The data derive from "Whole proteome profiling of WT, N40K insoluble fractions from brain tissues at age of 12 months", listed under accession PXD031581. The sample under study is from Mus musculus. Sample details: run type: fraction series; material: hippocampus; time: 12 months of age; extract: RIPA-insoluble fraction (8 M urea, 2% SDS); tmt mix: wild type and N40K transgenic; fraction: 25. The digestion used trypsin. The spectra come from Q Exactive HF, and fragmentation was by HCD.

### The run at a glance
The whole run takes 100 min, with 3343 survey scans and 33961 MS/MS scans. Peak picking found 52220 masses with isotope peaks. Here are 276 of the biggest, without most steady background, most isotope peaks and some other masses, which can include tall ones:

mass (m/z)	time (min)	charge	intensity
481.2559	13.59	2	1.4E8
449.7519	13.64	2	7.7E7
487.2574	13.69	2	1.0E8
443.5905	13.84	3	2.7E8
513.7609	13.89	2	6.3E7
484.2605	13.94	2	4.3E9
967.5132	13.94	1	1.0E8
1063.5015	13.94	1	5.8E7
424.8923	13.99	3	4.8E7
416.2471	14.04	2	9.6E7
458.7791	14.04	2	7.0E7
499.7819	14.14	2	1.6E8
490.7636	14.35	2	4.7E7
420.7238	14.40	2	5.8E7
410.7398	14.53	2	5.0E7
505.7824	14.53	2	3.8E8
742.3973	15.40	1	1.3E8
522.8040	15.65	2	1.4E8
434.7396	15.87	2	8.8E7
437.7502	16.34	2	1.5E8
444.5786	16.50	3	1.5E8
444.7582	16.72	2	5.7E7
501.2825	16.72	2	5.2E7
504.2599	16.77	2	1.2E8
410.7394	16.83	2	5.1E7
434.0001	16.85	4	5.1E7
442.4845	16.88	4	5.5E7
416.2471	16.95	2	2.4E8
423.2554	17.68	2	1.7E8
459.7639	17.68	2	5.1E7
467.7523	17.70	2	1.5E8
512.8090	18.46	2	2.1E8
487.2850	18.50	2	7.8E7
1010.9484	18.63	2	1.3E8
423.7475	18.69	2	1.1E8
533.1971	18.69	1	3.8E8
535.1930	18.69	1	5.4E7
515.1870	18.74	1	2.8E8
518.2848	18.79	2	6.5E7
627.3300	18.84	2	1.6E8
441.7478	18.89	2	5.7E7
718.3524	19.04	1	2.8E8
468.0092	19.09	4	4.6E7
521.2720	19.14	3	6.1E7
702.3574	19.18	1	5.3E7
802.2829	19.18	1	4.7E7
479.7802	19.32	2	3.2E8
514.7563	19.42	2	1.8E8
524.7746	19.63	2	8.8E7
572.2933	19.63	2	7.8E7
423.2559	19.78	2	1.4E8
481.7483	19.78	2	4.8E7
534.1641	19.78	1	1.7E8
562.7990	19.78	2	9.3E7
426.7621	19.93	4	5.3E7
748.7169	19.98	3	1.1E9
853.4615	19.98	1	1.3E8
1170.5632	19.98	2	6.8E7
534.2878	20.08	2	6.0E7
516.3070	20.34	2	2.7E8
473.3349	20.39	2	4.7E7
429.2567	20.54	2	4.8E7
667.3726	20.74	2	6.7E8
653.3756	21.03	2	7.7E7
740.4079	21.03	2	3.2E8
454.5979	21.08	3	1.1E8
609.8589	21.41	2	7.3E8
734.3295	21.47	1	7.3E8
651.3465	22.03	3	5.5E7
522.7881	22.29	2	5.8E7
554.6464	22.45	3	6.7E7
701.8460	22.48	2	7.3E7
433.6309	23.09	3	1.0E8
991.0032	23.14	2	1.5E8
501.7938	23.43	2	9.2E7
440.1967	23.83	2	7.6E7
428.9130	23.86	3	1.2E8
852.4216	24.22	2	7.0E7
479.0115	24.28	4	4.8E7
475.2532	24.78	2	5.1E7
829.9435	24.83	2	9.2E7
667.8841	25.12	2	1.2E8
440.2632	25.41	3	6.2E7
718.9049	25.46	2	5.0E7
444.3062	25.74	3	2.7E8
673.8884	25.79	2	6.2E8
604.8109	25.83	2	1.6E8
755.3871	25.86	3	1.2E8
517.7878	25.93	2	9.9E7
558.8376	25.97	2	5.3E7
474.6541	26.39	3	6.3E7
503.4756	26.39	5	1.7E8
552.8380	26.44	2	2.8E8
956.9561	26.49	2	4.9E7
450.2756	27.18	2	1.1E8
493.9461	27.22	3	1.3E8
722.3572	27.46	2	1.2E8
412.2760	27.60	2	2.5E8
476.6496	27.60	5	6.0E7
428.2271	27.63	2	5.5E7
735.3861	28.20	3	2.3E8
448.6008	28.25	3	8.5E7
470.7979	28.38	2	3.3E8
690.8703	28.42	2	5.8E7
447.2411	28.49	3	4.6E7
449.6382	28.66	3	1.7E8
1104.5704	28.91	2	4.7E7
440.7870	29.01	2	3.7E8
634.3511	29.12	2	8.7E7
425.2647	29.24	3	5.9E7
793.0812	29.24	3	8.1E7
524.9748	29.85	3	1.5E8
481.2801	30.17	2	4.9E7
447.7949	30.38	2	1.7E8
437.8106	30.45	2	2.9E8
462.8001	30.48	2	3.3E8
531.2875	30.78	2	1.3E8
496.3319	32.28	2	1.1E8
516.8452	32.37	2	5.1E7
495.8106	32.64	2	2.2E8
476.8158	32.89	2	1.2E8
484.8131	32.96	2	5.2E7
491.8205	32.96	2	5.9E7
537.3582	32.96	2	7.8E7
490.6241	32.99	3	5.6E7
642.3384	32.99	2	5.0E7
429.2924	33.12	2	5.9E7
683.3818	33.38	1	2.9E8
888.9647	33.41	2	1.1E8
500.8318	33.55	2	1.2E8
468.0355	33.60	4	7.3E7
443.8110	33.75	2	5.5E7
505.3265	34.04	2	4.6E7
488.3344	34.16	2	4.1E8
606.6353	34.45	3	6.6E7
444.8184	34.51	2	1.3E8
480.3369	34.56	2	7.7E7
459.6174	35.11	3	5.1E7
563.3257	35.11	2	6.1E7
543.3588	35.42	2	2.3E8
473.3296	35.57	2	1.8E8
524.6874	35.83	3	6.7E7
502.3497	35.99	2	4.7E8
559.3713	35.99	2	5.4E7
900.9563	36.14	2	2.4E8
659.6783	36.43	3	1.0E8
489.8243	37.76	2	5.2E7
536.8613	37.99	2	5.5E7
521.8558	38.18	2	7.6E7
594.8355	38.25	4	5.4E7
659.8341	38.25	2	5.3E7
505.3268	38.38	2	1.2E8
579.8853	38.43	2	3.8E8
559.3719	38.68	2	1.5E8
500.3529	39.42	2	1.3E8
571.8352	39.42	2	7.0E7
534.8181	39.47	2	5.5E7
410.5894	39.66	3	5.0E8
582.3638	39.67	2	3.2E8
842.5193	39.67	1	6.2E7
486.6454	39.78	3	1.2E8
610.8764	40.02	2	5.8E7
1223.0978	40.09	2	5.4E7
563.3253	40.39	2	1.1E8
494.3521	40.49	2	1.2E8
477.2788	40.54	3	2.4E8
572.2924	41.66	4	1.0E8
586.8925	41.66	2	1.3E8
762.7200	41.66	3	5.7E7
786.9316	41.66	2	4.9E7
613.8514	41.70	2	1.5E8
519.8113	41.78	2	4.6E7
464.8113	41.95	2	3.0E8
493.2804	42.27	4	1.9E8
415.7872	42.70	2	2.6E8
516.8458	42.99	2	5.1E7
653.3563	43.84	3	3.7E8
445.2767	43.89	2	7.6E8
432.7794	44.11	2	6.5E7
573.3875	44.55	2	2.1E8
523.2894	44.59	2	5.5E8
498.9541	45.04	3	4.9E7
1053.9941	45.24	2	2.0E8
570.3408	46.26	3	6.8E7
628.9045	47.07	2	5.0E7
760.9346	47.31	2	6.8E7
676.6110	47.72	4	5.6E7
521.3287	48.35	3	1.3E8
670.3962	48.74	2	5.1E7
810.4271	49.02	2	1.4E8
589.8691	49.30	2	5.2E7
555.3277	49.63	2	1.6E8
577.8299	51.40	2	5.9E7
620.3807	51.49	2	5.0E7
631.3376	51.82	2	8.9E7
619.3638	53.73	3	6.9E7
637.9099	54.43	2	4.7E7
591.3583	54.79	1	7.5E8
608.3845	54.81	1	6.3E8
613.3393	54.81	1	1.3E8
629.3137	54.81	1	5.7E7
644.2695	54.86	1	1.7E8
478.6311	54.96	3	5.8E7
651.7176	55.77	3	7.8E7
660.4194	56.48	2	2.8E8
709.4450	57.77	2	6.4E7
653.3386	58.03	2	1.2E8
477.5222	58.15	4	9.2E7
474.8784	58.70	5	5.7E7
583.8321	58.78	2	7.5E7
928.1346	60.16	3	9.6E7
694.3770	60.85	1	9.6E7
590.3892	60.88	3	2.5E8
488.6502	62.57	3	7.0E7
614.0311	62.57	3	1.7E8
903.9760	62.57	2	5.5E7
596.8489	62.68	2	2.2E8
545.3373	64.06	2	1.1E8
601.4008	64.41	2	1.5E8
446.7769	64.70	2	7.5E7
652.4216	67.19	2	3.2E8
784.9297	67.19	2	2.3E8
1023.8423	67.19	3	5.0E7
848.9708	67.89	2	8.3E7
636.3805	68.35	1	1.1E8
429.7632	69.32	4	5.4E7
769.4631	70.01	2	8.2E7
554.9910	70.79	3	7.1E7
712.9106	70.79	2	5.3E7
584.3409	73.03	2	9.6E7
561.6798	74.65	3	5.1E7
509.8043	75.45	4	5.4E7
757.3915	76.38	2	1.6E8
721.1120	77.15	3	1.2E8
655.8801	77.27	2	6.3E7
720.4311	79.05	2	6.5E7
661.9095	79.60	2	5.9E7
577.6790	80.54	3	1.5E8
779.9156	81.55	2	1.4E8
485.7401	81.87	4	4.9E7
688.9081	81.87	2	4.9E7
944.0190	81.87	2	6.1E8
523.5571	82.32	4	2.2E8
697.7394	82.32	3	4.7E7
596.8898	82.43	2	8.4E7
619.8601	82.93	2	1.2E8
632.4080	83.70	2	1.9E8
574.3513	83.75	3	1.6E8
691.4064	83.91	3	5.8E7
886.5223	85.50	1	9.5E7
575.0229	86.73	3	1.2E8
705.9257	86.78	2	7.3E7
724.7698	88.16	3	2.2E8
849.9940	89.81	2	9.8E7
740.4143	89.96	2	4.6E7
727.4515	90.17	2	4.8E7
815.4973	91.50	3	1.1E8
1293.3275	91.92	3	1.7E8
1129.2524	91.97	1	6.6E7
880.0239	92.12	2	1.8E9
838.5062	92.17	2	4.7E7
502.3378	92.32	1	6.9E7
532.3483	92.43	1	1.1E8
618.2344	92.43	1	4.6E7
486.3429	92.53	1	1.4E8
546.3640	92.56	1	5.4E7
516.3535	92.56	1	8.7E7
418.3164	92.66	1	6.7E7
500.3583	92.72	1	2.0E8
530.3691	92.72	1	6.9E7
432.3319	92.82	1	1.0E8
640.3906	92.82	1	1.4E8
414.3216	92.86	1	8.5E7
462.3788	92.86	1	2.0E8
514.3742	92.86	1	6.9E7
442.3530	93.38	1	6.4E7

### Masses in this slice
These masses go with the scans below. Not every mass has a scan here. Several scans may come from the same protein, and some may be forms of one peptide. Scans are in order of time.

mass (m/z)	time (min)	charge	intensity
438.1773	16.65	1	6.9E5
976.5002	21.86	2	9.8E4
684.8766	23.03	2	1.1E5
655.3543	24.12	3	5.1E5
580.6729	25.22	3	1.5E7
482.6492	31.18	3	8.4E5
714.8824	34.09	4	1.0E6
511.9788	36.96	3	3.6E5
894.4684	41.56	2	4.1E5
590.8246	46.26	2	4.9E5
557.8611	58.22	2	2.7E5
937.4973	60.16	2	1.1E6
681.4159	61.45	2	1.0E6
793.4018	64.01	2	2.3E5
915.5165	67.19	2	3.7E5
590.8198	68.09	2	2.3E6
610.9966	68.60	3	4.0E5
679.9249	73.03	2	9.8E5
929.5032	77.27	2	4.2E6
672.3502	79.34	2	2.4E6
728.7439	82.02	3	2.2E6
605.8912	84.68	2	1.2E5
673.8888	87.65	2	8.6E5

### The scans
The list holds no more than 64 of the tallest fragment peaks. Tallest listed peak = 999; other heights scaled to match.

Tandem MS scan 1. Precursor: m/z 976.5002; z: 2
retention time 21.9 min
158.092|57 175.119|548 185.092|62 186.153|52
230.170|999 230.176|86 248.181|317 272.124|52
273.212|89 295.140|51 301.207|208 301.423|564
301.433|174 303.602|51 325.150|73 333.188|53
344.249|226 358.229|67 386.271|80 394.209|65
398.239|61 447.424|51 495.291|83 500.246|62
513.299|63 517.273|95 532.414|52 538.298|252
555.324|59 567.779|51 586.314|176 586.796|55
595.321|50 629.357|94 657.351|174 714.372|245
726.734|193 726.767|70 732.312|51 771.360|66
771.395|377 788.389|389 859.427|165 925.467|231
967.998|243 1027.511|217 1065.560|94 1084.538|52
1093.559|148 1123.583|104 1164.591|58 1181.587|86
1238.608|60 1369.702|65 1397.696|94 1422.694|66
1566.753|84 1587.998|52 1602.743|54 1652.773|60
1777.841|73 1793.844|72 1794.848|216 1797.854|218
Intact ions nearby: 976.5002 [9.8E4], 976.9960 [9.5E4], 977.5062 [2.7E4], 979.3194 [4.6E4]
Matches:
1) [TMT6plex]-AGGGGGAGGPGPAAPSSPSSAR (high, 90%)
Peaks accounted for: 230.17 -> intact tag | 175.12 -> y1 | 788.39 -> y8 | 771.40 -> b9 | 714.37 -> b8 | 925.47 -> b11 | 1027.51 -> y11 | 301.21 -> b1 | 586.31 -> b6 | 657.35 -> b7 | 859.43 -> y9 | 1093.56 -> b13 | 517.27 -> y5 | 1065.56 -> a13 | 629.36 -> a7 | 273.21 -> a1 | 1181.59 -> y13 | 358.23 -> b2 | 771.36 -> y8-NH3 | 394.21 -> int. PGPAA | 185.09 -> int. PS | 500.25 -> y5-NH3 | 1238.61 -> y14 | 1164.59 -> b14 | 158.09 -> y1-NH3 | 333.19 -> y3 | 272.12 -> int. PSS | 1084.54 -> y12

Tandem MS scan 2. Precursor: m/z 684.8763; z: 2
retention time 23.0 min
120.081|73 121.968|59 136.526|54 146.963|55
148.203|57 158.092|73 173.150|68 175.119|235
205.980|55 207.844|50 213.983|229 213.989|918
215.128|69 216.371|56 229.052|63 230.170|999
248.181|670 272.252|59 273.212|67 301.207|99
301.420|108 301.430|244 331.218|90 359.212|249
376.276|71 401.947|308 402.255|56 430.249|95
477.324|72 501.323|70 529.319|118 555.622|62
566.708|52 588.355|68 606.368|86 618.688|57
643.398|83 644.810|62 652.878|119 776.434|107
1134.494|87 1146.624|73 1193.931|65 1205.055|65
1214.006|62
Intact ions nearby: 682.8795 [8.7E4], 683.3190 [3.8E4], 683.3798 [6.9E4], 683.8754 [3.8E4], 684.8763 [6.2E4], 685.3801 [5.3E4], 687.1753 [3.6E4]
Matches:
1) [TMT6plex]-EAVSM[Oxidation]ETK[TMT6plex] (moderate, 80%)
2) none of these (very low, 20%)
Peaks accounted for: 230.17 -> intact tag | 359.21 -> b1 | 652.88 -> parent-CH4SO²⁺ | 529.32 -> b3 | 776.43 -> y5-CH4SO | 430.25 -> b2 | 331.22 -> a1 | 606.37 -> y3 | 477.32 -> y2 | 376.28 -> y1 | 501.32 -> a3 | 588.36 -> y3-H2O | 402.26 -> a2

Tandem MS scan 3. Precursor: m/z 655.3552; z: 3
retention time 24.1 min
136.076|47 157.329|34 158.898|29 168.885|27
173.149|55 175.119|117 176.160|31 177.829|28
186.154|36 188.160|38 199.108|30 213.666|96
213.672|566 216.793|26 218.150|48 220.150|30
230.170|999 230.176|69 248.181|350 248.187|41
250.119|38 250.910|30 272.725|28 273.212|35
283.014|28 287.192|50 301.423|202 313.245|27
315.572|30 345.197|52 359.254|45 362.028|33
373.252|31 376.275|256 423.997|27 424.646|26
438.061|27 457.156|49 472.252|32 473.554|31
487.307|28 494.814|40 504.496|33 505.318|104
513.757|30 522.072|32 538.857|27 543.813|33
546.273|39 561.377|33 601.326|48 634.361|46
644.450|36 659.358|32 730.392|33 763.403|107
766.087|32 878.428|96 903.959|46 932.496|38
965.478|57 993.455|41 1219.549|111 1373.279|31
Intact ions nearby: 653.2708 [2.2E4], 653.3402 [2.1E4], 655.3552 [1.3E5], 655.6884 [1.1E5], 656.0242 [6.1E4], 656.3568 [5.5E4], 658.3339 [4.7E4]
Matches:
1) [TMT6plex]-GK[TMT6plex]TPEDDEEEK[TMT6plex] (very high, 99%)
Peaks accounted for: 230.17 -> intact tag | 376.28 -> y1 | 1219.55 -> y8 | 763.40 -> y4 | 505.32 -> y2 | 878.43 -> y5 | 287.19 -> b1 | 457.16 -> int. PEDD | 601.33 -> b7²⁺ | 634.36 -> y3 | 993.46 -> y6 | 644.45 -> b2 | 543.81 -> b6²⁺ | 373.25 -> b3²⁺ | 487.31 -> y2-H2O

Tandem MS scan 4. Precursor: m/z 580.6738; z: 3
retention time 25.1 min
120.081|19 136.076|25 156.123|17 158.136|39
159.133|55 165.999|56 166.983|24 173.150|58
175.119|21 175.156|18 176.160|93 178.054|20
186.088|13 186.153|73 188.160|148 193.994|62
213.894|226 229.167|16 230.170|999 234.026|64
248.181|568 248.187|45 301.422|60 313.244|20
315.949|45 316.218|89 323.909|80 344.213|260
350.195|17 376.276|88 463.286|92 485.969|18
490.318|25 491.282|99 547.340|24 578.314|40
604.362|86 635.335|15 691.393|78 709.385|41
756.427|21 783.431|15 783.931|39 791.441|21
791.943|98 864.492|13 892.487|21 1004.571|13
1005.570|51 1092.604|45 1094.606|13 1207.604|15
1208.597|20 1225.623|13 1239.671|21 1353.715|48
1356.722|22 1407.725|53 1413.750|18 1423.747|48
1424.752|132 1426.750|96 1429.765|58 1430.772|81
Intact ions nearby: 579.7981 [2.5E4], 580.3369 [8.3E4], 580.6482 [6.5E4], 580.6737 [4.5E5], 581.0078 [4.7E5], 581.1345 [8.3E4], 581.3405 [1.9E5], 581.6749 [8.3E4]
Matches:
1) [TMT6plex]-NFSGGK[TMT6plex]SGGNK[TMT6plex] (very high, 99%)
Peaks accounted for: 230.17 -> intact tag | 344.21 -> b1 | 491.28 -> b2 | 463.29 -> a2 | 316.22 -> a1 | 376.28 -> y1 | 604.36 -> y4 | 691.39 -> y5 | 578.31 -> b3 | 490.32 -> y2 | 547.34 -> y3 | 120.08 -> imm F | 635.34 -> b4

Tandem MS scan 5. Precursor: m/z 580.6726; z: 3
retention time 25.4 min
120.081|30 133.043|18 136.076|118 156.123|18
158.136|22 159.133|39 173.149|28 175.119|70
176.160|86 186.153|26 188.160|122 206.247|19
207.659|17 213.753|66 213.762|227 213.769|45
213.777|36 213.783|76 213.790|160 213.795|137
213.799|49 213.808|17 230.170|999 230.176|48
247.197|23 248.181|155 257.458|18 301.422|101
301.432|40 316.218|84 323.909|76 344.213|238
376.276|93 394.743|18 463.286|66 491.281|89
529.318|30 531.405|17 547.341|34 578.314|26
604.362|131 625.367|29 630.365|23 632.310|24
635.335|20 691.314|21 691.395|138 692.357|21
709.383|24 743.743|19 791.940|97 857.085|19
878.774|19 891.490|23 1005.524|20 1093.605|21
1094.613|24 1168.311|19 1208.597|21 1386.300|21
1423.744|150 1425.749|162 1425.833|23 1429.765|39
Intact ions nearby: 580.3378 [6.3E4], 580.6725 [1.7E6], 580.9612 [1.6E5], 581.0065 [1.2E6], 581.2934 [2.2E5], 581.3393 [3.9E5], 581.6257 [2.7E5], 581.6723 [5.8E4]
The same precursor as scan 4 and at about the same time. The peaks in common include that scan's b1, b2, b3, b4, y1, y3, y4 and y5.
Matches:
1) [TMT6plex]-NFSGGK[TMT6plex]SGGNK[TMT6plex] (very high, 99%)
Peaks accounted for: 230.17 -> intact tag | 344.21 -> b1 | 691.40 -> y5 | 604.36 -> y4 | 376.28 -> y1 | 491.28 -> b2 | 316.22 -> a1 | 463.29 -> a2 | 547.34 -> y3 | 120.08 -> imm F | 625.37 -> y9²⁺ | 578.31 -> b3 | 692.36 -> b5 | 635.34 -> b4

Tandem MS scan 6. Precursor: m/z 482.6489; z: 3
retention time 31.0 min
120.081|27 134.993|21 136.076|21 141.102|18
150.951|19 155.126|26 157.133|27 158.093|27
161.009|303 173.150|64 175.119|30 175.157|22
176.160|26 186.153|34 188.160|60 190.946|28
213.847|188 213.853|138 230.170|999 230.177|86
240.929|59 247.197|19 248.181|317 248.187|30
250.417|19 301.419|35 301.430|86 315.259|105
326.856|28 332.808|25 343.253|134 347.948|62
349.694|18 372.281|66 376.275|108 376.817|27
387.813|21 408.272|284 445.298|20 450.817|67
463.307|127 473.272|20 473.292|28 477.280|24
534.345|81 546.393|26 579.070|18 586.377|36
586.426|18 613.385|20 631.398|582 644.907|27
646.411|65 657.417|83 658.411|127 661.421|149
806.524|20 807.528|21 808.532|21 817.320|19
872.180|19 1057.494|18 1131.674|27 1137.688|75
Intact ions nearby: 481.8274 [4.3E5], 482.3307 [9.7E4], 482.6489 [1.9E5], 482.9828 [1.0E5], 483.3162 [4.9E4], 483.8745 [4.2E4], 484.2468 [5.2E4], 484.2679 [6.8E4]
Matches:
1) [TMT6plex]-IK[TMT6plex]DPASK[TMT6plex] (high, 95%)
Peaks accounted for: 230.17 -> intact tag | 631.40 -> y4 | 408.27 -> b3²⁺ | 343.25 -> b1 | 463.31 -> y2 | 376.28 -> y1 | 315.26 -> a1 | 534.35 -> y3 | 445.30 -> y2-H2O | 613.39 -> y4-H2O

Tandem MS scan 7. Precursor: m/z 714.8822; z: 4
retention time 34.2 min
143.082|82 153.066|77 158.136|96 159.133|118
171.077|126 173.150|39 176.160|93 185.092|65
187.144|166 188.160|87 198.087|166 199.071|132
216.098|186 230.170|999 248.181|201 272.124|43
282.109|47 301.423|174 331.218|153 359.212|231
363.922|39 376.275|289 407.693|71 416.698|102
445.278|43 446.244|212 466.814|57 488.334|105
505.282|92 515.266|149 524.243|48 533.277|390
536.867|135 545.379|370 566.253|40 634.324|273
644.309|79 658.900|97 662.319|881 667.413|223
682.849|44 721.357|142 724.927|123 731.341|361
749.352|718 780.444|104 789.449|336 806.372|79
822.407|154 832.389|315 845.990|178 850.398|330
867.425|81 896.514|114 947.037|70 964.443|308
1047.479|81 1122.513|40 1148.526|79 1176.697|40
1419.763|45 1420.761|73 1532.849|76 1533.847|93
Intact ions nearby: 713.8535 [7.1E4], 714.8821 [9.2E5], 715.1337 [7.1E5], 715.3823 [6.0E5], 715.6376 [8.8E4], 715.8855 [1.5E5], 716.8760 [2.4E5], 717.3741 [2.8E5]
Matches:
1) [TMT6plex]-ESSESTNTTIEDEDTK[TMT6plex]VRK[TMT6plex] (very high, 99%)
Peaks accounted for: 230.17 -> intact tag | 662.32 -> b4 | 749.35 -> b5 | 533.28 -> b3 | 545.38 -> y5²⁺ | 731.34 -> b5-H2O | 789.45 -> y9²⁺ | 850.40 -> b6 | 832.39 -> b6-H2O | 964.44 -> b7 | 376.28 -> y1 | 634.32 -> a4 | 359.21 -> b1 | 667.41 -> y7²⁺ | 446.24 -> b2 | 216.10 -> int. TN | 845.99 -> y10²⁺ | 198.09 -> int. TN-H2O | 822.41 -> a6 | 331.22 -> a1 | 515.27 -> b3-H2O | 721.36 -> a5 | 536.87 -> y5-NH3²⁺ | 724.93 -> y8²⁺ | 896.51 -> y11²⁺ | 780.44 -> y9-H2O²⁺ | 658.90 -> y7-NH3²⁺ | 505.28 -> a3 | 1047.48 -> b8-H2O | 644.31 -> b4-H2O | 1148.53 -> b9-H2O | 947.04 -> y12²⁺ | 445.28 -> y7³⁺ | 363.92 -> y5³⁺

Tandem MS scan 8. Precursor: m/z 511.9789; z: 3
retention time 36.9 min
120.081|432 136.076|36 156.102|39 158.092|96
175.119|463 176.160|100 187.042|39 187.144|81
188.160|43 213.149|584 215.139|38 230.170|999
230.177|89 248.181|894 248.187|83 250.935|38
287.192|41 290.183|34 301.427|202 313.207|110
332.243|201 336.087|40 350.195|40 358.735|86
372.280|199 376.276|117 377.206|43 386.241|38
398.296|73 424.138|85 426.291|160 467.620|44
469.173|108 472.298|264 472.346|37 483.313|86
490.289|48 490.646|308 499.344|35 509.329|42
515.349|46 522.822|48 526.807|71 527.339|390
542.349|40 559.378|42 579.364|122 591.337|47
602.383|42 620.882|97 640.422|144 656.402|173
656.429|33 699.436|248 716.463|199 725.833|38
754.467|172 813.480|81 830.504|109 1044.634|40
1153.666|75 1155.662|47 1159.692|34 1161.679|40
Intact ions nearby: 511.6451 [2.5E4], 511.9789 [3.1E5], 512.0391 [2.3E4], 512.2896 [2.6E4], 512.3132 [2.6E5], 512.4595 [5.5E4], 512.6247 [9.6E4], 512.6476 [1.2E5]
Matches:
1) [TMT6plex]-M[Oxidation]LTINPSK[TMT6plex]R (very high, 99%)
Peaks accounted for: 230.17 -> intact tag | 175.12 -> y1 | 527.34 -> b3-CH4SO | 490.65 -> parent-CH4SO³⁺ | 472.30 -> y6²⁺ | 699.44 -> y4-NH3 | 716.46 -> y4 | 754.47 -> b5-CH4SO | 426.29 -> b2-CH4SO | 640.42 -> b4-CH4SO | 579.36 -> y8²⁺ | 830.50 -> y5 | 158.09 -> y1-NH3 | 358.74 -> y4²⁺ | 813.48 -> y5-NH3 | 490.29 -> b2 | 522.82 -> y7²⁺ | 591.34 -> b3 | 515.35 -> y2-NH3 | 377.21 -> b1 | 602.38 -> y3-NH3 | 1044.63 -> y7 | 542.35 -> int. PSK[TMT6plex]

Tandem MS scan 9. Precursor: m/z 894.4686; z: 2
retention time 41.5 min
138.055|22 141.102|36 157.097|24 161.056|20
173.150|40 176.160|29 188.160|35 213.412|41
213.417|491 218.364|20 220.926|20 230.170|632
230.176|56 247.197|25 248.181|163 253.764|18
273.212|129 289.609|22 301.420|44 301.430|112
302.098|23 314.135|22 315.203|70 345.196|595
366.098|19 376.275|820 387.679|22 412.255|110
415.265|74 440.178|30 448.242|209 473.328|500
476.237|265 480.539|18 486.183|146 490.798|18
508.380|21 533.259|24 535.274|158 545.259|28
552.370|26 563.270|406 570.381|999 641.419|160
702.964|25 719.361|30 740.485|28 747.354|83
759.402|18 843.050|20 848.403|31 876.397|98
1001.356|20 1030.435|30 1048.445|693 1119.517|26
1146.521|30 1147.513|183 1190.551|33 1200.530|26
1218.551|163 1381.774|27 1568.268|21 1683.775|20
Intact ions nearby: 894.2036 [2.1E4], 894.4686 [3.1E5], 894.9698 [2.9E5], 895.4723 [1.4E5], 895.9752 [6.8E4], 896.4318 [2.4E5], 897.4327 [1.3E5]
Matches:
1) [TMT6plex]-DMSPSEGDVAPPK[TMT6plex] (very high, 99%)
Peaks accounted for: 570.38 -> y3 | 376.28 -> y1 | 1048.45 -> b8 | 230.17 -> intact tag | 345.20 -> b1 | 473.33 -> y2 | 563.27 -> b3 | 476.24 -> b2 | 448.24 -> a2 | 1147.51 -> b9 | 1218.55 -> b10 | 641.42 -> y4 | 535.27 -> a3 | 486.18 -> int. PSEGD | 876.40 -> b6 | 747.35 -> b5 | 1190.55 -> a10 | 848.40 -> a6 | 1030.44 -> b8-H2O | 719.36 -> a5 | 545.26 -> b3-H2O | 740.49 -> y5 | 552.37 -> y3-H2O | 1200.53 -> b10-H2O | 1119.52 -> a9 | 302.10 -> int. EGD | 314.14 -> int. PSE

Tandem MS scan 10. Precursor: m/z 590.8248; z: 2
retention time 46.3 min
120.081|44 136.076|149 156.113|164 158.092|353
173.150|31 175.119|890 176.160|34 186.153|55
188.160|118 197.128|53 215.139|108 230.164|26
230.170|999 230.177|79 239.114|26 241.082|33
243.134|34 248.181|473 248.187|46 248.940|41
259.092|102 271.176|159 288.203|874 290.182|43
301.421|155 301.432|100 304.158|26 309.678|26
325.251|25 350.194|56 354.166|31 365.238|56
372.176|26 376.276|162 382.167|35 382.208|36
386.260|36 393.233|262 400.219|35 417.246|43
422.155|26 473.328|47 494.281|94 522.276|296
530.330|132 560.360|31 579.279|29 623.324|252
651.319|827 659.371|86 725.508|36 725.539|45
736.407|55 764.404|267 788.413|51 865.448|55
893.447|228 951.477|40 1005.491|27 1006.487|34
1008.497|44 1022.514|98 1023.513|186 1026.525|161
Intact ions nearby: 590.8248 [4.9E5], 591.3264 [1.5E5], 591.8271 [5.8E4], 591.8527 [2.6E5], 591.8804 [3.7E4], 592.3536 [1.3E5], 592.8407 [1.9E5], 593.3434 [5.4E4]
Matches:
1) [TMT6plex]-YEEIELR (very high, 98%)
Peaks accounted for: 230.17 -> intact tag | 175.12 -> y1 | 288.20 -> y2 | 651.32 -> b3 | 158.09 -> y1-NH3 | 522.28 -> b2 | 764.40 -> b4 | 393.23 -> b1 | 623.32 -> a3 | 893.45 -> b5 | 271.18 -> y2-NH3 | 136.08 -> imm Y | 530.33 -> y4 | 215.14 -> int. EI-CO | 259.09 -> int. EE | 494.28 -> a2 | 659.37 -> y5 | 365.24 -> a1 | 865.45 -> a5 | 736.41 -> a4 | 788.41 -> y6 | 417.25 -> y3 | 400.22 -> y3-NH3 | 243.13 -> int. EI | 241.08 -> int. EE-H2O | 354.17 -> int. EEI-H2O | 372.18 -> int. EEI

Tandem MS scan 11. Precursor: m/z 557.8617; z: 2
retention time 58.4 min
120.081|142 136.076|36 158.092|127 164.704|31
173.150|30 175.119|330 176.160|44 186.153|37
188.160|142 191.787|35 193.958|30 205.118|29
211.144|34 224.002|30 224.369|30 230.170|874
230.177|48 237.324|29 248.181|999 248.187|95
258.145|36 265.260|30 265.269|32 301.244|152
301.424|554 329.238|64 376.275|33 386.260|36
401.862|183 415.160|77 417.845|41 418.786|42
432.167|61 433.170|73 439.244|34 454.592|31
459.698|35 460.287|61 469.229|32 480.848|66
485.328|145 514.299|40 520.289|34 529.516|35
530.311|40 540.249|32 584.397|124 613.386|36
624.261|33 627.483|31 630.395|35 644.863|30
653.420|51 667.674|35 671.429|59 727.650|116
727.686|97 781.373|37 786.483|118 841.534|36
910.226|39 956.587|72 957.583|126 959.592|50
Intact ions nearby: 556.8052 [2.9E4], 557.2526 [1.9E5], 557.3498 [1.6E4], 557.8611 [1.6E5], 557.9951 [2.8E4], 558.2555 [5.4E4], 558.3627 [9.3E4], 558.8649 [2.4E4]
Matches:
1) [TMT6plex]-VGVVSLGVR (very high, 99%)
Peaks accounted for: 230.17 -> intact tag | 175.12 -> y1 | 301.24 -> a1 | 485.33 -> b3 | 158.09 -> y1-NH3 | 584.40 -> b4 | 786.48 -> y8 | 329.24 -> b1 | 671.43 -> b5 | 653.42 -> b5-H2O | 514.30 -> y5-NH3 | 841.53 -> b7 | 386.26 -> b2 | 258.15 -> int. SLG | 630.40 -> y6

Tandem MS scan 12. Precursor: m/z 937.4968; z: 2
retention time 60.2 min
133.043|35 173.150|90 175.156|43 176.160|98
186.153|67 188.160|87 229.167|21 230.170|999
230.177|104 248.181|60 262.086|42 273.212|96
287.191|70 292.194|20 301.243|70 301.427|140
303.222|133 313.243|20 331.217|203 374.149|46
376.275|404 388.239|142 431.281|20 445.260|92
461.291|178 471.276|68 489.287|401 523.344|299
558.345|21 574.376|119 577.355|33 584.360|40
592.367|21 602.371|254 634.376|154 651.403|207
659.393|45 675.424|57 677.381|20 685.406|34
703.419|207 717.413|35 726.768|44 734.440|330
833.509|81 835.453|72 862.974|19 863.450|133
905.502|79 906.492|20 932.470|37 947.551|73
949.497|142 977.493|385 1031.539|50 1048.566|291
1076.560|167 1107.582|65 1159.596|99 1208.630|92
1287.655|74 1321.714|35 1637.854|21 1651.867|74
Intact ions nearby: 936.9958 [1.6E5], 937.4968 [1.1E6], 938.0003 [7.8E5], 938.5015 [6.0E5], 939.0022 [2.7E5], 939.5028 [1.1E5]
Matches:
1) [TMT6plex]-TGTLTC[Carbamidomethyl]NVM[Oxidation]QFK[TMT6plex] (very high, 99%)
Peaks accounted for: 230.17 -> intact tag | 376.28 -> y1 | 489.29 -> b3 | 977.49 -> b7 | 734.44 -> y4-CH4SO | 523.34 -> y2 | 1048.57 -> a8 | 602.37 -> b4 | 651.40 -> y3 | 703.42 -> b5 | 331.22 -> b1 | 461.29 -> a3 | 1076.56 -> b8 | 634.38 -> y3-NH3 | 388.24 -> b2 | 949.50 -> a7 | 863.45 -> b6 | 303.22 -> a1 | 574.38 -> a4 | 1159.60 -> b9-CH4SO | 1208.63 -> y8-CH4SO | 833.51 -> y5-CH4SO | 905.50 -> parent-CH4SO²⁺ | 1287.66 -> b10-CH4SO | 947.55 -> y6-CH4SO | 835.45 -> a6 | 471.28 -> b3-H2O | 1107.58 -> y7-CH4SO | 675.42 -> a5 | 374.15 -> int. C[Carbamidomethyl]NV | 262.09 -> int. TC[Carbamidomethyl] | 584.36 -> b4-H2O | 133.04 -> imm C(cam) | 1321.71 -> y9-CH4SO | 685.41 -> b5-H2O

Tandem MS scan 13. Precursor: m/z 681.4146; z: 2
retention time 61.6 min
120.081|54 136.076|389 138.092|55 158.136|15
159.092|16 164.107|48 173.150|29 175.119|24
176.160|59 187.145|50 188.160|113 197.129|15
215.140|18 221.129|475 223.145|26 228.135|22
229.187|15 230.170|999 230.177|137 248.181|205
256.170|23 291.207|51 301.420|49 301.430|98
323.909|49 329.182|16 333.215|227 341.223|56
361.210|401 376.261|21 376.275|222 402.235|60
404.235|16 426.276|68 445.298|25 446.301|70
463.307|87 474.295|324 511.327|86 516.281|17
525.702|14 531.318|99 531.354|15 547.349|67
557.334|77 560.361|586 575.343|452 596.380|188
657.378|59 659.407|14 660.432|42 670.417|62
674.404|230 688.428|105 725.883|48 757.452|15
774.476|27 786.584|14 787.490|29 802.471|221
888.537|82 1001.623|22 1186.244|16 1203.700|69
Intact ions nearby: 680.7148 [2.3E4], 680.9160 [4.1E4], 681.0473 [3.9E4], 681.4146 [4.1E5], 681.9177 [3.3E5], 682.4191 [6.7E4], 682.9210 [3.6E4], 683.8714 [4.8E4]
Matches:
1) [TMT6plex]-MLTINPSK[TMT6plex] (very high, 99%)
Peaks accounted for: 230.17 -> intact tag | 560.36 -> y3 | 575.34 -> b3 | 361.21 -> b1 | 474.30 -> b2 | 674.40 -> y4 | 333.22 -> a1 | 376.28 -> y1 | 802.47 -> b5 | 688.43 -> b4 | 463.31 -> y2 | 888.54 -> y6 | 557.33 -> b3-H2O | 446.30 -> a2 | 547.35 -> a3 | 670.42 -> b4-H2O | 657.38 -> y4-NH3 | 187.15 -> int. LT-CO | 660.43 -> a4 | 787.49 -> y5 | 774.48 -> a5 | 445.30 -> y2-H2O | 1001.62 -> y7 | 228.14 -> int. IN | 215.14 -> int. LT | 329.18 -> int. TIN | 197.13 -> int. LT-H2O

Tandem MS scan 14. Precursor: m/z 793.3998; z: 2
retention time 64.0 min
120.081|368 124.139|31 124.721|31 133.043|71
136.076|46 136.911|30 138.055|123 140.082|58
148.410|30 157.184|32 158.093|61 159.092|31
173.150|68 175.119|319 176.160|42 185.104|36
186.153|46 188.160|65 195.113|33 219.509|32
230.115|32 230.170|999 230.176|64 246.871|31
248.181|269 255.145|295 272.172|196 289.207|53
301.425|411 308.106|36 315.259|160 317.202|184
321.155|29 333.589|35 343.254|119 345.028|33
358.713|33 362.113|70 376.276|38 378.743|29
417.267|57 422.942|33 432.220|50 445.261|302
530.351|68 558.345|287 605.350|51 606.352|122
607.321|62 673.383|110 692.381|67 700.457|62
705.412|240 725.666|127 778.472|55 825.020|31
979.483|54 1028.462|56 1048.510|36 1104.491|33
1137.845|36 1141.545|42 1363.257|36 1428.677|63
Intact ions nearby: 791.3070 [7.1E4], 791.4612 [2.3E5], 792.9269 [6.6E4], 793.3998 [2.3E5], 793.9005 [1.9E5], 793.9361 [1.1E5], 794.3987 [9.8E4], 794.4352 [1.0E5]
Matches:
1) [TMT6plex]-SQLFC[Carbamidomethyl]NSFTPR (high, 90%)
Peaks accounted for: 230.17 -> intact tag | 120.08 -> imm F | 175.12 -> y1 | 445.26 -> b2 | 255.15 -> y2-NH3 | 558.35 -> b3 | 705.41 -> b4 | 272.17 -> y2 | 317.20 -> b1 | 133.04 -> imm C(cam) | 362.11 -> int. C[Carbamidomethyl]NS | 530.35 -> a3 | 607.32 -> y5 | 158.09 -> y1-NH3 | 417.27 -> a2 | 1028.46 -> y8 | 979.48 -> b6 | 289.21 -> a1 | 1141.55 -> y9 | 1048.51 -> b7-H2O

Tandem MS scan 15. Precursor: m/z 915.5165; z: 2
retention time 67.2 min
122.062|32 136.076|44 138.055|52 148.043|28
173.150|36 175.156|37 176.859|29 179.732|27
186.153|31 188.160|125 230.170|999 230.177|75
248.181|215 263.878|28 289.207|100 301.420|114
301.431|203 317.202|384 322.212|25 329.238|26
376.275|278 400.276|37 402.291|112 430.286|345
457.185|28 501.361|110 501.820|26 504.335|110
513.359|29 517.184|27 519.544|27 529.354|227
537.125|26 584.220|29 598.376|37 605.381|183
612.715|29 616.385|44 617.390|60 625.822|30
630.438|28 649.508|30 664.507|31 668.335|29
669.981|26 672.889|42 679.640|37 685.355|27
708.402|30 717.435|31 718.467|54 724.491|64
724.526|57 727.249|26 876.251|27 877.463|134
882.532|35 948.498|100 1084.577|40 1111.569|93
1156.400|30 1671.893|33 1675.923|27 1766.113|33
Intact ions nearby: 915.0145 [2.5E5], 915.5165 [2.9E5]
Matches:
1) [TMT6plex]-SLVSTC[Carbamidomethyl]AYITQK[TMT6plex] selected as M+1 (very high, 99%)
Peaks accounted for: 230.17 -> intact tag | 317.20 -> b1 | 430.29 -> b2 | 376.28 -> y1 | 529.35 -> b3 | 605.38 -> y3 | 877.46 -> b6 | 402.29 -> a2 | 501.36 -> a3 | 504.34 -> y2 | 948.50 -> b7 | 289.21 -> a1 | 1111.57 -> b8 | 617.39 -> b4 M+1 | 718.47 -> y4 | 616.39 -> b4 | 136.08 -> imm Y | 598.38 -> b4-H2O | 717.44 -> b5

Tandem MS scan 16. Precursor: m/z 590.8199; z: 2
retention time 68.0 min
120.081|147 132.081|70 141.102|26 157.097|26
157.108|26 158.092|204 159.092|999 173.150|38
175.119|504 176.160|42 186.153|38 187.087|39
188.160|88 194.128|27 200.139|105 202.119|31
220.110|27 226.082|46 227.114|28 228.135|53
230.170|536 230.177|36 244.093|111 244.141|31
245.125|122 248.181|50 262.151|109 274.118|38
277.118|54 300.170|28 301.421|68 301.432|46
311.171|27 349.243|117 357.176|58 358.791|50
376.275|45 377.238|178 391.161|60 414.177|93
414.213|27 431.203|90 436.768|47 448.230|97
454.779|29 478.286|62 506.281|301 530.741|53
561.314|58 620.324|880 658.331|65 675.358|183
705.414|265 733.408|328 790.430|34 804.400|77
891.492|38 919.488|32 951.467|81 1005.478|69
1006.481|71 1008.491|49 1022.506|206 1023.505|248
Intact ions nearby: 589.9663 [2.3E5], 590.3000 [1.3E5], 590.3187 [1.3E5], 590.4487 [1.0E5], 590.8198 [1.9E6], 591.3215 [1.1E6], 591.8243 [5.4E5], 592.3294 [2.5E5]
Matches:
1) [TMT6plex]-FENLWSR (very high, 99%)
Peaks accounted for: 159.09 -> imm W | 620.32 -> b3 | 230.17 -> intact tag | 175.12 -> y1 | 733.41 -> b4 | 506.28 -> b2 | 705.41 -> a4 | 158.09 -> y1-NH3 | 675.36 -> y5 | 377.24 -> b1 | 120.08 -> imm F | 245.13 -> y2-NH3 | 349.24 -> a1 | 244.09 -> int. EN | 262.15 -> y2 | 200.14 -> int. NL-CO | 448.23 -> y3 | 431.20 -> y3-NH3 | 804.40 -> y6 | 658.33 -> y5-NH3 | 478.29 -> a2 | 561.31 -> y4 | 357.18 -> int. ENL | 228.14 -> int. NL | 226.08 -> int. EN-H2O | 274.12 -> int. WS | 891.49 -> a5 | 919.49 -> b5 | 244.14 -> y2-H2O | 300.17 -> int. LW | 414.21 -> int. NLW | 157.11 -> y1-H2O

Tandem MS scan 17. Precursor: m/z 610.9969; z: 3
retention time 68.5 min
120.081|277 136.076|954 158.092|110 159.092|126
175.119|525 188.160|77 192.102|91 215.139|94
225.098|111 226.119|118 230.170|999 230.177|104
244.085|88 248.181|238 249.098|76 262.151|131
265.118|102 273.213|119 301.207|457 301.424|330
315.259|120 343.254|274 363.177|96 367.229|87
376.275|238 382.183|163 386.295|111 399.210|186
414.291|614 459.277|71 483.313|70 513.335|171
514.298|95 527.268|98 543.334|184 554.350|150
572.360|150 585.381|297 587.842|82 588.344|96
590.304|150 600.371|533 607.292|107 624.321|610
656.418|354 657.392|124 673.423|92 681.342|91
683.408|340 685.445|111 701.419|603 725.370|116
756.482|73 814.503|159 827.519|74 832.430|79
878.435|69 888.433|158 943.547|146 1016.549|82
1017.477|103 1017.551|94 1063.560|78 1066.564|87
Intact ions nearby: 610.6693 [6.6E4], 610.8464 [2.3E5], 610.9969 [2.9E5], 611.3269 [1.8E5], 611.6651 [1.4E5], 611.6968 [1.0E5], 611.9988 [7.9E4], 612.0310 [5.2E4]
Matches:
1) [TMT6plex]-ALWTLEYTPQHSR (very high, 99%)
Peaks accounted for: 230.17 -> intact tag | 136.08 -> imm Y | 414.29 -> b2 | 624.32 -> y5 | 701.42 -> b4 | 600.37 -> b3 | 175.12 -> y1 | 301.21 -> b1 | 683.41 -> b4-H2O | 399.21 -> y3 | 382.18 -> y3-NH3 | 814.50 -> b5 | 888.43 -> y7 | 943.55 -> b6 | 262.15 -> y2 | 159.09 -> imm W | 273.21 -> a1 | 226.12 -> int. PQ | 725.37 -> y6 | 225.10 -> int. HS | 386.30 -> a2 | 158.09 -> y1-NH3 | 607.29 -> y5-NH3 | 1017.48 -> y8 | 265.12 -> int. YT | 527.27 -> y4 | 363.18 -> int. PQH | 215.14 -> int. TL | 673.42 -> a4

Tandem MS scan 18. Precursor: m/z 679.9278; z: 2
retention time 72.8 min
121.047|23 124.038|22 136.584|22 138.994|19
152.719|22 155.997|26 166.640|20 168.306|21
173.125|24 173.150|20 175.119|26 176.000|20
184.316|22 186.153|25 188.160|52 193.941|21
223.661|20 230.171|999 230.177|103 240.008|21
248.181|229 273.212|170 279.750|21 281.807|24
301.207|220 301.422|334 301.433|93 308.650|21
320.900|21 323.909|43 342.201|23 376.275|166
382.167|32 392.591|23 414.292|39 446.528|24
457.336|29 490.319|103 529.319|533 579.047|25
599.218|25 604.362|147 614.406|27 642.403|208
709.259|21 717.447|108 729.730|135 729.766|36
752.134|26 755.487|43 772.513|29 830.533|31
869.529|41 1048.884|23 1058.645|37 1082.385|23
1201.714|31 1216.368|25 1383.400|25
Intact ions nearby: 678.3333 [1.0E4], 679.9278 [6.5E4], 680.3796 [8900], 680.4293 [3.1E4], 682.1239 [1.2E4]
Matches:
1) [TMT6plex]-ALDLLNNK[TMT6plex] (very high, 99%)
Peaks accounted for: 230.17 -> intact tag | 529.32 -> b3 | 301.21 -> b1 | 642.40 -> b4 | 273.21 -> a1 | 376.28 -> y1 | 604.36 -> y3 | 717.45 -> y4 | 490.32 -> y2 | 755.49 -> b5 | 869.53 -> b6 | 414.29 -> b2 | 1058.65 -> y7 | 830.53 -> y5 | 614.41 -> a4 | 342.20 -> int. LDL

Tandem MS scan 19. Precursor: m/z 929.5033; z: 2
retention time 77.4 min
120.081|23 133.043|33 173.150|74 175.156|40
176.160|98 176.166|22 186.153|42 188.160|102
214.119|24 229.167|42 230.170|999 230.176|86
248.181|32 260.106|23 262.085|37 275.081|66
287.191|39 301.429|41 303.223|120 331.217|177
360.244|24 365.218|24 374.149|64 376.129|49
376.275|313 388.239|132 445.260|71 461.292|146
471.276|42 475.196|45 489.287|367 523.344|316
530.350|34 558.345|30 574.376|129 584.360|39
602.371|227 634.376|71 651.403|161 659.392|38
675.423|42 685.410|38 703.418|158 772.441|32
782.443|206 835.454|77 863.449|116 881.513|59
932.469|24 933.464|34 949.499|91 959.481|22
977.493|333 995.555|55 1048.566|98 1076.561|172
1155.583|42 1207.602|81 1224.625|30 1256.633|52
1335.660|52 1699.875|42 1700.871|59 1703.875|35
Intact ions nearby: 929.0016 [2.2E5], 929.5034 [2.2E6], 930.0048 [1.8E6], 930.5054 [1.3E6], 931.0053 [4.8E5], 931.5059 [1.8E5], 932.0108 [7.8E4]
Relative to scan 12, this peptide measures about 15.99 Da lighter. Recurring here: that scan's b4, b5, b6, b7, b8, y1, y2 and y3.
Matches:
1) [TMT6plex]-TGTLTC[Carbamidomethyl]NVMQFK[TMT6plex] (very high, 99%)
Peaks accounted for: 230.17 -> intact tag | 489.29 -> b3 | 977.49 -> b7 | 523.34 -> y2 | 376.28 -> y1 | 602.37 -> b4 | 782.44 -> y4 | 331.22 -> b1 | 1076.56 -> b8 | 651.40 -> y3 | 703.42 -> b5 | 461.29 -> a3 | 388.24 -> b2 | 574.38 -> a4 | 303.22 -> a1 | 863.45 -> b6 | 1048.57 -> a8 | 949.50 -> a7 | 1207.60 -> b9 | 835.45 -> a6 | 634.38 -> y3-NH3 | 275.08 -> int. C[Carbamidomethyl]N | 374.15 -> int. C[Carbamidomethyl]NV | 881.51 -> y5 | 995.56 -> y6 | 1256.63 -> y8 | 1335.66 -> b10 | 376.13 -> int. TC[Carbamidomethyl]N | 475.20 -> int. TC[Carbamidomethyl]NV | 471.28 -> b3-H2O | 1155.58 -> y7 | 675.42 -> a5 | 584.36 -> b4-H2O | 685.41 -> b5-H2O | 262.09 -> int. TC[Carbamidomethyl] | 133.04 -> imm C(cam) | 214.12 -> int. NV | 360.24 -> a2 | 260.11 -> int. MQ | 120.08 -> imm F | 959.48 -> b7-H2O

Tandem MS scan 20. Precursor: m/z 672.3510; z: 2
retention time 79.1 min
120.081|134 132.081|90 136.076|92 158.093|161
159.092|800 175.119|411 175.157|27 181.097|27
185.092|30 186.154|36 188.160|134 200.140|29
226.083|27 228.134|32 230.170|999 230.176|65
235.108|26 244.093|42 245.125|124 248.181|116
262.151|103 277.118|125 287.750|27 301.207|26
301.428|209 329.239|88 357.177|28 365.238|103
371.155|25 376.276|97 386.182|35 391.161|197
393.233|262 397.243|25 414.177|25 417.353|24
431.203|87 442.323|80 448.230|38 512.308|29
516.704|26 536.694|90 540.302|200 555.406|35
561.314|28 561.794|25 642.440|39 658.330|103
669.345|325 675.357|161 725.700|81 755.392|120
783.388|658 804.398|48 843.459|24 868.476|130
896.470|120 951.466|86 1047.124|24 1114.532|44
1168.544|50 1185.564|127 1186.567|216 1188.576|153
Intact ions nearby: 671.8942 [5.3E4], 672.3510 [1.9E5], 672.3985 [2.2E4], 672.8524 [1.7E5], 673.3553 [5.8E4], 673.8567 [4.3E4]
Against scan 16, this peptide measures about 163.06 Da heavier. The peaks in common include that scan's y1, y2, y3, y4, y5 and y6. Moved by the same mass: scan 16's b1 to 540.30 (b2 here), b2 to 669.35 (b3 here), b3 to 783.39 (b4 here), b4 to 896.47 (b5 here).
Matches:
1) [TMT6plex]-YFENLWSR (very high, 99%)
Peaks accounted for: 230.17 -> intact tag | 159.09 -> imm W | 783.39 -> b4 | 175.12 -> y1 | 669.35 -> b3 | 393.23 -> b1 | 540.30 -> b2 | 391.16 -> int. FEN | 675.36 -> y5 | 158.09 -> y1-NH3 | 120.08 -> imm F | 868.48 -> a5 | 277.12 -> int. FE | 245.13 -> y2-NH3 | 755.39 -> a4 | 896.47 -> b5 | 365.24 -> a1 | 658.33 -> y5-NH3 | 262.15 -> y2 | 136.08 -> imm Y | 431.20 -> y3-NH3 | 951.47 -> y7 | 804.40 -> y6 | 244.09 -> int. EN | 448.23 -> y3 | 228.13 -> int. NL | 512.31 -> a2 | 200.14 -> int. NL-CO | 357.18 -> int. ENL | 561.31 -> y4 | 226.08 -> int. EN-H2O

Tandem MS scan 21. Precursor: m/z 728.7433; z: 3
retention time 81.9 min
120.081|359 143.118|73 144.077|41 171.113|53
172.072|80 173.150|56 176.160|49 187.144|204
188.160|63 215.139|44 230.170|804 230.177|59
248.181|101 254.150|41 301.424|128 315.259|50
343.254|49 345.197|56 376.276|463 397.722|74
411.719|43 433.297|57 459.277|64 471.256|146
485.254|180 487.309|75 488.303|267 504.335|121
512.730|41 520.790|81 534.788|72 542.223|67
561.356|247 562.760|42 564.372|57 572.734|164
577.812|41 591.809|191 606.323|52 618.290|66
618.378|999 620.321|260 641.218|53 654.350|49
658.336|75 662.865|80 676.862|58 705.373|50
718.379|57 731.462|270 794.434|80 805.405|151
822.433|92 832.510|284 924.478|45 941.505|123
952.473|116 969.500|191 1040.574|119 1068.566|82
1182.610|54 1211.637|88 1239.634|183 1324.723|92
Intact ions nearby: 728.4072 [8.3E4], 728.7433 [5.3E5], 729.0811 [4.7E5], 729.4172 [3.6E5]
Matches:
1) [TMT6plex]-DRSSFFVNGLTLGGQK[TMT6plex] (very high, 99%)
Peaks accounted for: 618.38 -> y4 | 230.17 -> intact tag | 376.28 -> y1 | 120.08 -> imm F | 832.51 -> y6 | 731.46 -> y5 | 620.32 -> b9²⁺ | 561.36 -> y3 | 187.14 -> int. LT-CO | 591.81 -> b8²⁺ | 969.50 -> b6 | 1239.63 -> b9 | 485.25 -> b6²⁺ | 805.41 -> b5-NH3 | 941.51 -> a6 | 504.34 -> y2 | 1040.57 -> a7 | 952.47 -> b6-NH3 | 822.43 -> b5 | 1211.64 -> a9 | 1068.57 -> b7 | 794.43 -> a5 | 172.07 -> int. NG | 487.31 -> y2-NH3 | 658.34 -> b4-NH3 | 143.12 -> int. GL-CO | 534.79 -> b7²⁺ | 676.86 -> b10²⁺ | 718.38 -> b11-H2O²⁺ | 345.20 -> b1 | 1182.61 -> b8 | 171.11 -> int. GL | 215.14 -> int. LT | 411.72 -> b5²⁺ | 144.08 -> int. NG-CO

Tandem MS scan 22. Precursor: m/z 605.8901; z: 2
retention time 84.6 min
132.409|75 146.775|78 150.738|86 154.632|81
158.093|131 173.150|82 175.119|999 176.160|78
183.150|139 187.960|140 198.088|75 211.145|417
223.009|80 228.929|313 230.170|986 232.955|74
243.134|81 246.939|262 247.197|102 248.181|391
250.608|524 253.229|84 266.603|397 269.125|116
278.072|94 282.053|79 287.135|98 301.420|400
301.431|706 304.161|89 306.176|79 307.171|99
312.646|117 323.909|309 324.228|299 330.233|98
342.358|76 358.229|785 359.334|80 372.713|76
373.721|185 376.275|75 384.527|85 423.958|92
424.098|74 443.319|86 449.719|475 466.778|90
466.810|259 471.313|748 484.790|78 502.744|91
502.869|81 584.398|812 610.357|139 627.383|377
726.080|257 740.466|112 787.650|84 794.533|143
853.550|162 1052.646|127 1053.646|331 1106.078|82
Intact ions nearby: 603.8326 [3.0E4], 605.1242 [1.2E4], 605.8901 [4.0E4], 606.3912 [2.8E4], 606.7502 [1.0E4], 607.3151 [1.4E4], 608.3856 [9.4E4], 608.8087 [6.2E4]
Matches:
1) [TMT6plex]-QLLPLLER (very high, 99%)
Peaks accounted for: 175.12 -> y1 | 230.17 -> intact tag | 584.40 -> b3 | 358.23 -> b1 | 471.31 -> b2 | 627.38 -> y5 | 324.23 -> int. LLP | 853.55 -> y7 | 794.53 -> b5 | 610.36 -> y5-NH3 | 158.09 -> y1-NH3 | 740.47 -> y6 | 287.14 -> y2-NH3 | 330.23 -> a1 | 304.16 -> y2 | 443.32 -> a2

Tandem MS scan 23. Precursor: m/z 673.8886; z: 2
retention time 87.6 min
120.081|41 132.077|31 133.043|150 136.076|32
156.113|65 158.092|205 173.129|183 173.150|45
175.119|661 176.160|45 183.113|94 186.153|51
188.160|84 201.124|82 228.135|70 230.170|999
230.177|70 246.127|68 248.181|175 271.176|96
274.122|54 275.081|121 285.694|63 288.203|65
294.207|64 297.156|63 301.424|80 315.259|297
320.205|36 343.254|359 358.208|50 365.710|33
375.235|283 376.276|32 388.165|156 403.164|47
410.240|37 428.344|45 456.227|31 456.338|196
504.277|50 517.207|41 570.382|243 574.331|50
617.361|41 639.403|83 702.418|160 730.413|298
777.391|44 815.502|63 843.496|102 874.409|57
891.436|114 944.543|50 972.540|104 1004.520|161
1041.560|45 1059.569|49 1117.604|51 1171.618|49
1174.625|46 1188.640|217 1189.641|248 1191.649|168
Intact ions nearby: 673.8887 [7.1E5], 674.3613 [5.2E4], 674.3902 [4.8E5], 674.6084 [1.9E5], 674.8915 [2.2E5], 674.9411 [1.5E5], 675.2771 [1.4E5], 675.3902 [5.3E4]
Matches:
1) [TMT6plex]-LLNC[Carbamidomethyl]LESLR (very high, 99%)
Peaks accounted for: 230.17 -> intact tag | 175.12 -> y1 | 343.25 -> b1 | 730.41 -> b4 | 315.26 -> a1 | 375.24 -> y3 | 570.38 -> b3 | 158.09 -> y1-NH3 | 456.34 -> b2 | 173.13 -> int. SL-CO | 1004.52 -> y8 | 702.42 -> a4 | 388.17 -> int. LNC[Carbamidomethyl] | 133.04 -> imm C(cam) | 275.08 -> int. NC[Carbamidomethyl] | 891.44 -> y7 | 972.54 -> b6 | 843.50 -> b5 | 271.18 -> y2-NH3 | 183.11 -> int. SL-H2O | 201.12 -> int. SL | 228.14 -> int. LN | 246.13 -> int. C[Carbamidomethyl]L-CO | 288.20 -> y2 | 815.50 -> a5 | 874.41 -> y7-NH3 | 274.12 -> int. C[Carbamidomethyl]L | 504.28 -> y4 | 358.21 -> y3-NH3 | 944.54 -> a6 | 1059.57 -> b7 | 403.16 -> int. C[Carbamidomethyl]LE | 1041.56 -> b7-H2O | 428.34 -> a2 | 777.39 -> y6 | 517.21 -> int. NC[Carbamidomethyl]LE | 617.36 -> y5

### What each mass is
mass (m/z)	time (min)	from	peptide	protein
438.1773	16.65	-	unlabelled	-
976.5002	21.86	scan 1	[TMT6plex]-AGGGGGAGGPGPAAPSSPSSAR	Usp31
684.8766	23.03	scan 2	[TMT6plex]-EAVSM[Oxidation]ETK[TMT6plex] (uncertain)	Usp31, if the peptide is right
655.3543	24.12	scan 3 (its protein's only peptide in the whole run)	[TMT6plex]-GK[TMT6plex]TPEDDEEEK[TMT6plex]	Spg7 (rests on one peptide)
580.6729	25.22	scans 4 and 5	[TMT6plex]-NFSGGK[TMT6plex]SGGNK[TMT6plex]	Camk2a
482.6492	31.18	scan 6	[TMT6plex]-IK[TMT6plex]DPASK[TMT6plex]	Gaa
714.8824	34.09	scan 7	[TMT6plex]-ESSESTNTTIEDEDTK[TMT6plex]VRK[TMT6plex]	Camk2a
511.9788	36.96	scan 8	[TMT6plex]-M[Oxidation]LTINPSK[TMT6plex]R	Camk2a
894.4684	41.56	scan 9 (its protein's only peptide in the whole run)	[TMT6plex]-DMSPSEGDVAPPK[TMT6plex]	Cracdl (rests on one peptide)
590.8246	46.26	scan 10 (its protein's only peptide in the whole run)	[TMT6plex]-YEEIELR	Nmnat2 (rests on one peptide)
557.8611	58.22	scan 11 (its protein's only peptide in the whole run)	[TMT6plex]-VGVVSLGVR	Stab1 (rests on one peptide)
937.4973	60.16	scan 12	[TMT6plex]-TGTLTC[Carbamidomethyl]NVM[Oxidation]QFK[TMT6plex]	Atp8a1
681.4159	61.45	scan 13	[TMT6plex]-MLTINPSK[TMT6plex]	Camk2a
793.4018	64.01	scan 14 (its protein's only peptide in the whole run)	[TMT6plex]-SQLFC[Carbamidomethyl]NSFTPR	Depdc5 (rests on one peptide)
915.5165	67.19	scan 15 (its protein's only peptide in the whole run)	[TMT6plex]-SLVSTC[Carbamidomethyl]AYITQK[TMT6plex] selected as M+1	Depdc5 (rests on one peptide)
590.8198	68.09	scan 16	[TMT6plex]-FENLWSR	Camk2a
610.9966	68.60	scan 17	[TMT6plex]-ALWTLEYTPQHSR	Usp31
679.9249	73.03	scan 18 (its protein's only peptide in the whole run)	[TMT6plex]-ALDLLNNK[TMT6plex]	Heatr1 (rests on one peptide)
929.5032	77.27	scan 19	[TMT6plex]-TGTLTC[Carbamidomethyl]NVMQFK[TMT6plex]	Atp8a1
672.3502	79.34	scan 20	[TMT6plex]-YFENLWSR	Camk2a
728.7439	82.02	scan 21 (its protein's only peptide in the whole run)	[TMT6plex]-DRSSFFVNGLTLGGQK[TMT6plex]	Pfn1 (rests on one peptide)
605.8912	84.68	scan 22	[TMT6plex]-QLLPLLER	Tango6
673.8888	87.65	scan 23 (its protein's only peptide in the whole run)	[TMT6plex]-LLNC[Carbamidomethyl]LESLR	Diaph2 (rests on one peptide)

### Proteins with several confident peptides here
- Scans 1 and 17: 2 peptides of ubiquitinyl hydrolase 1 (Usp31, E9Q6Y8). These scans cover residues 33-54 and 191-203 of its 1344 residues. Scan 2 may belong here too.
- Scans 4, 5, 7, 8, 13, 16 and 20: 6 peptides of Calcium/calmodulin-dependent protein kinase type II subunit alpha (Camk2a, P11798). These scans cover residues 251-259, 312-322, 329-347 and 398-405 of its 478 residues.
- Scans 14 and 15: 2 peptides of GATOR1 complex protein DEPDC5 (Depdc5, P61460). These scans cover residues 120-131 and 412-422 of its 1591 residues.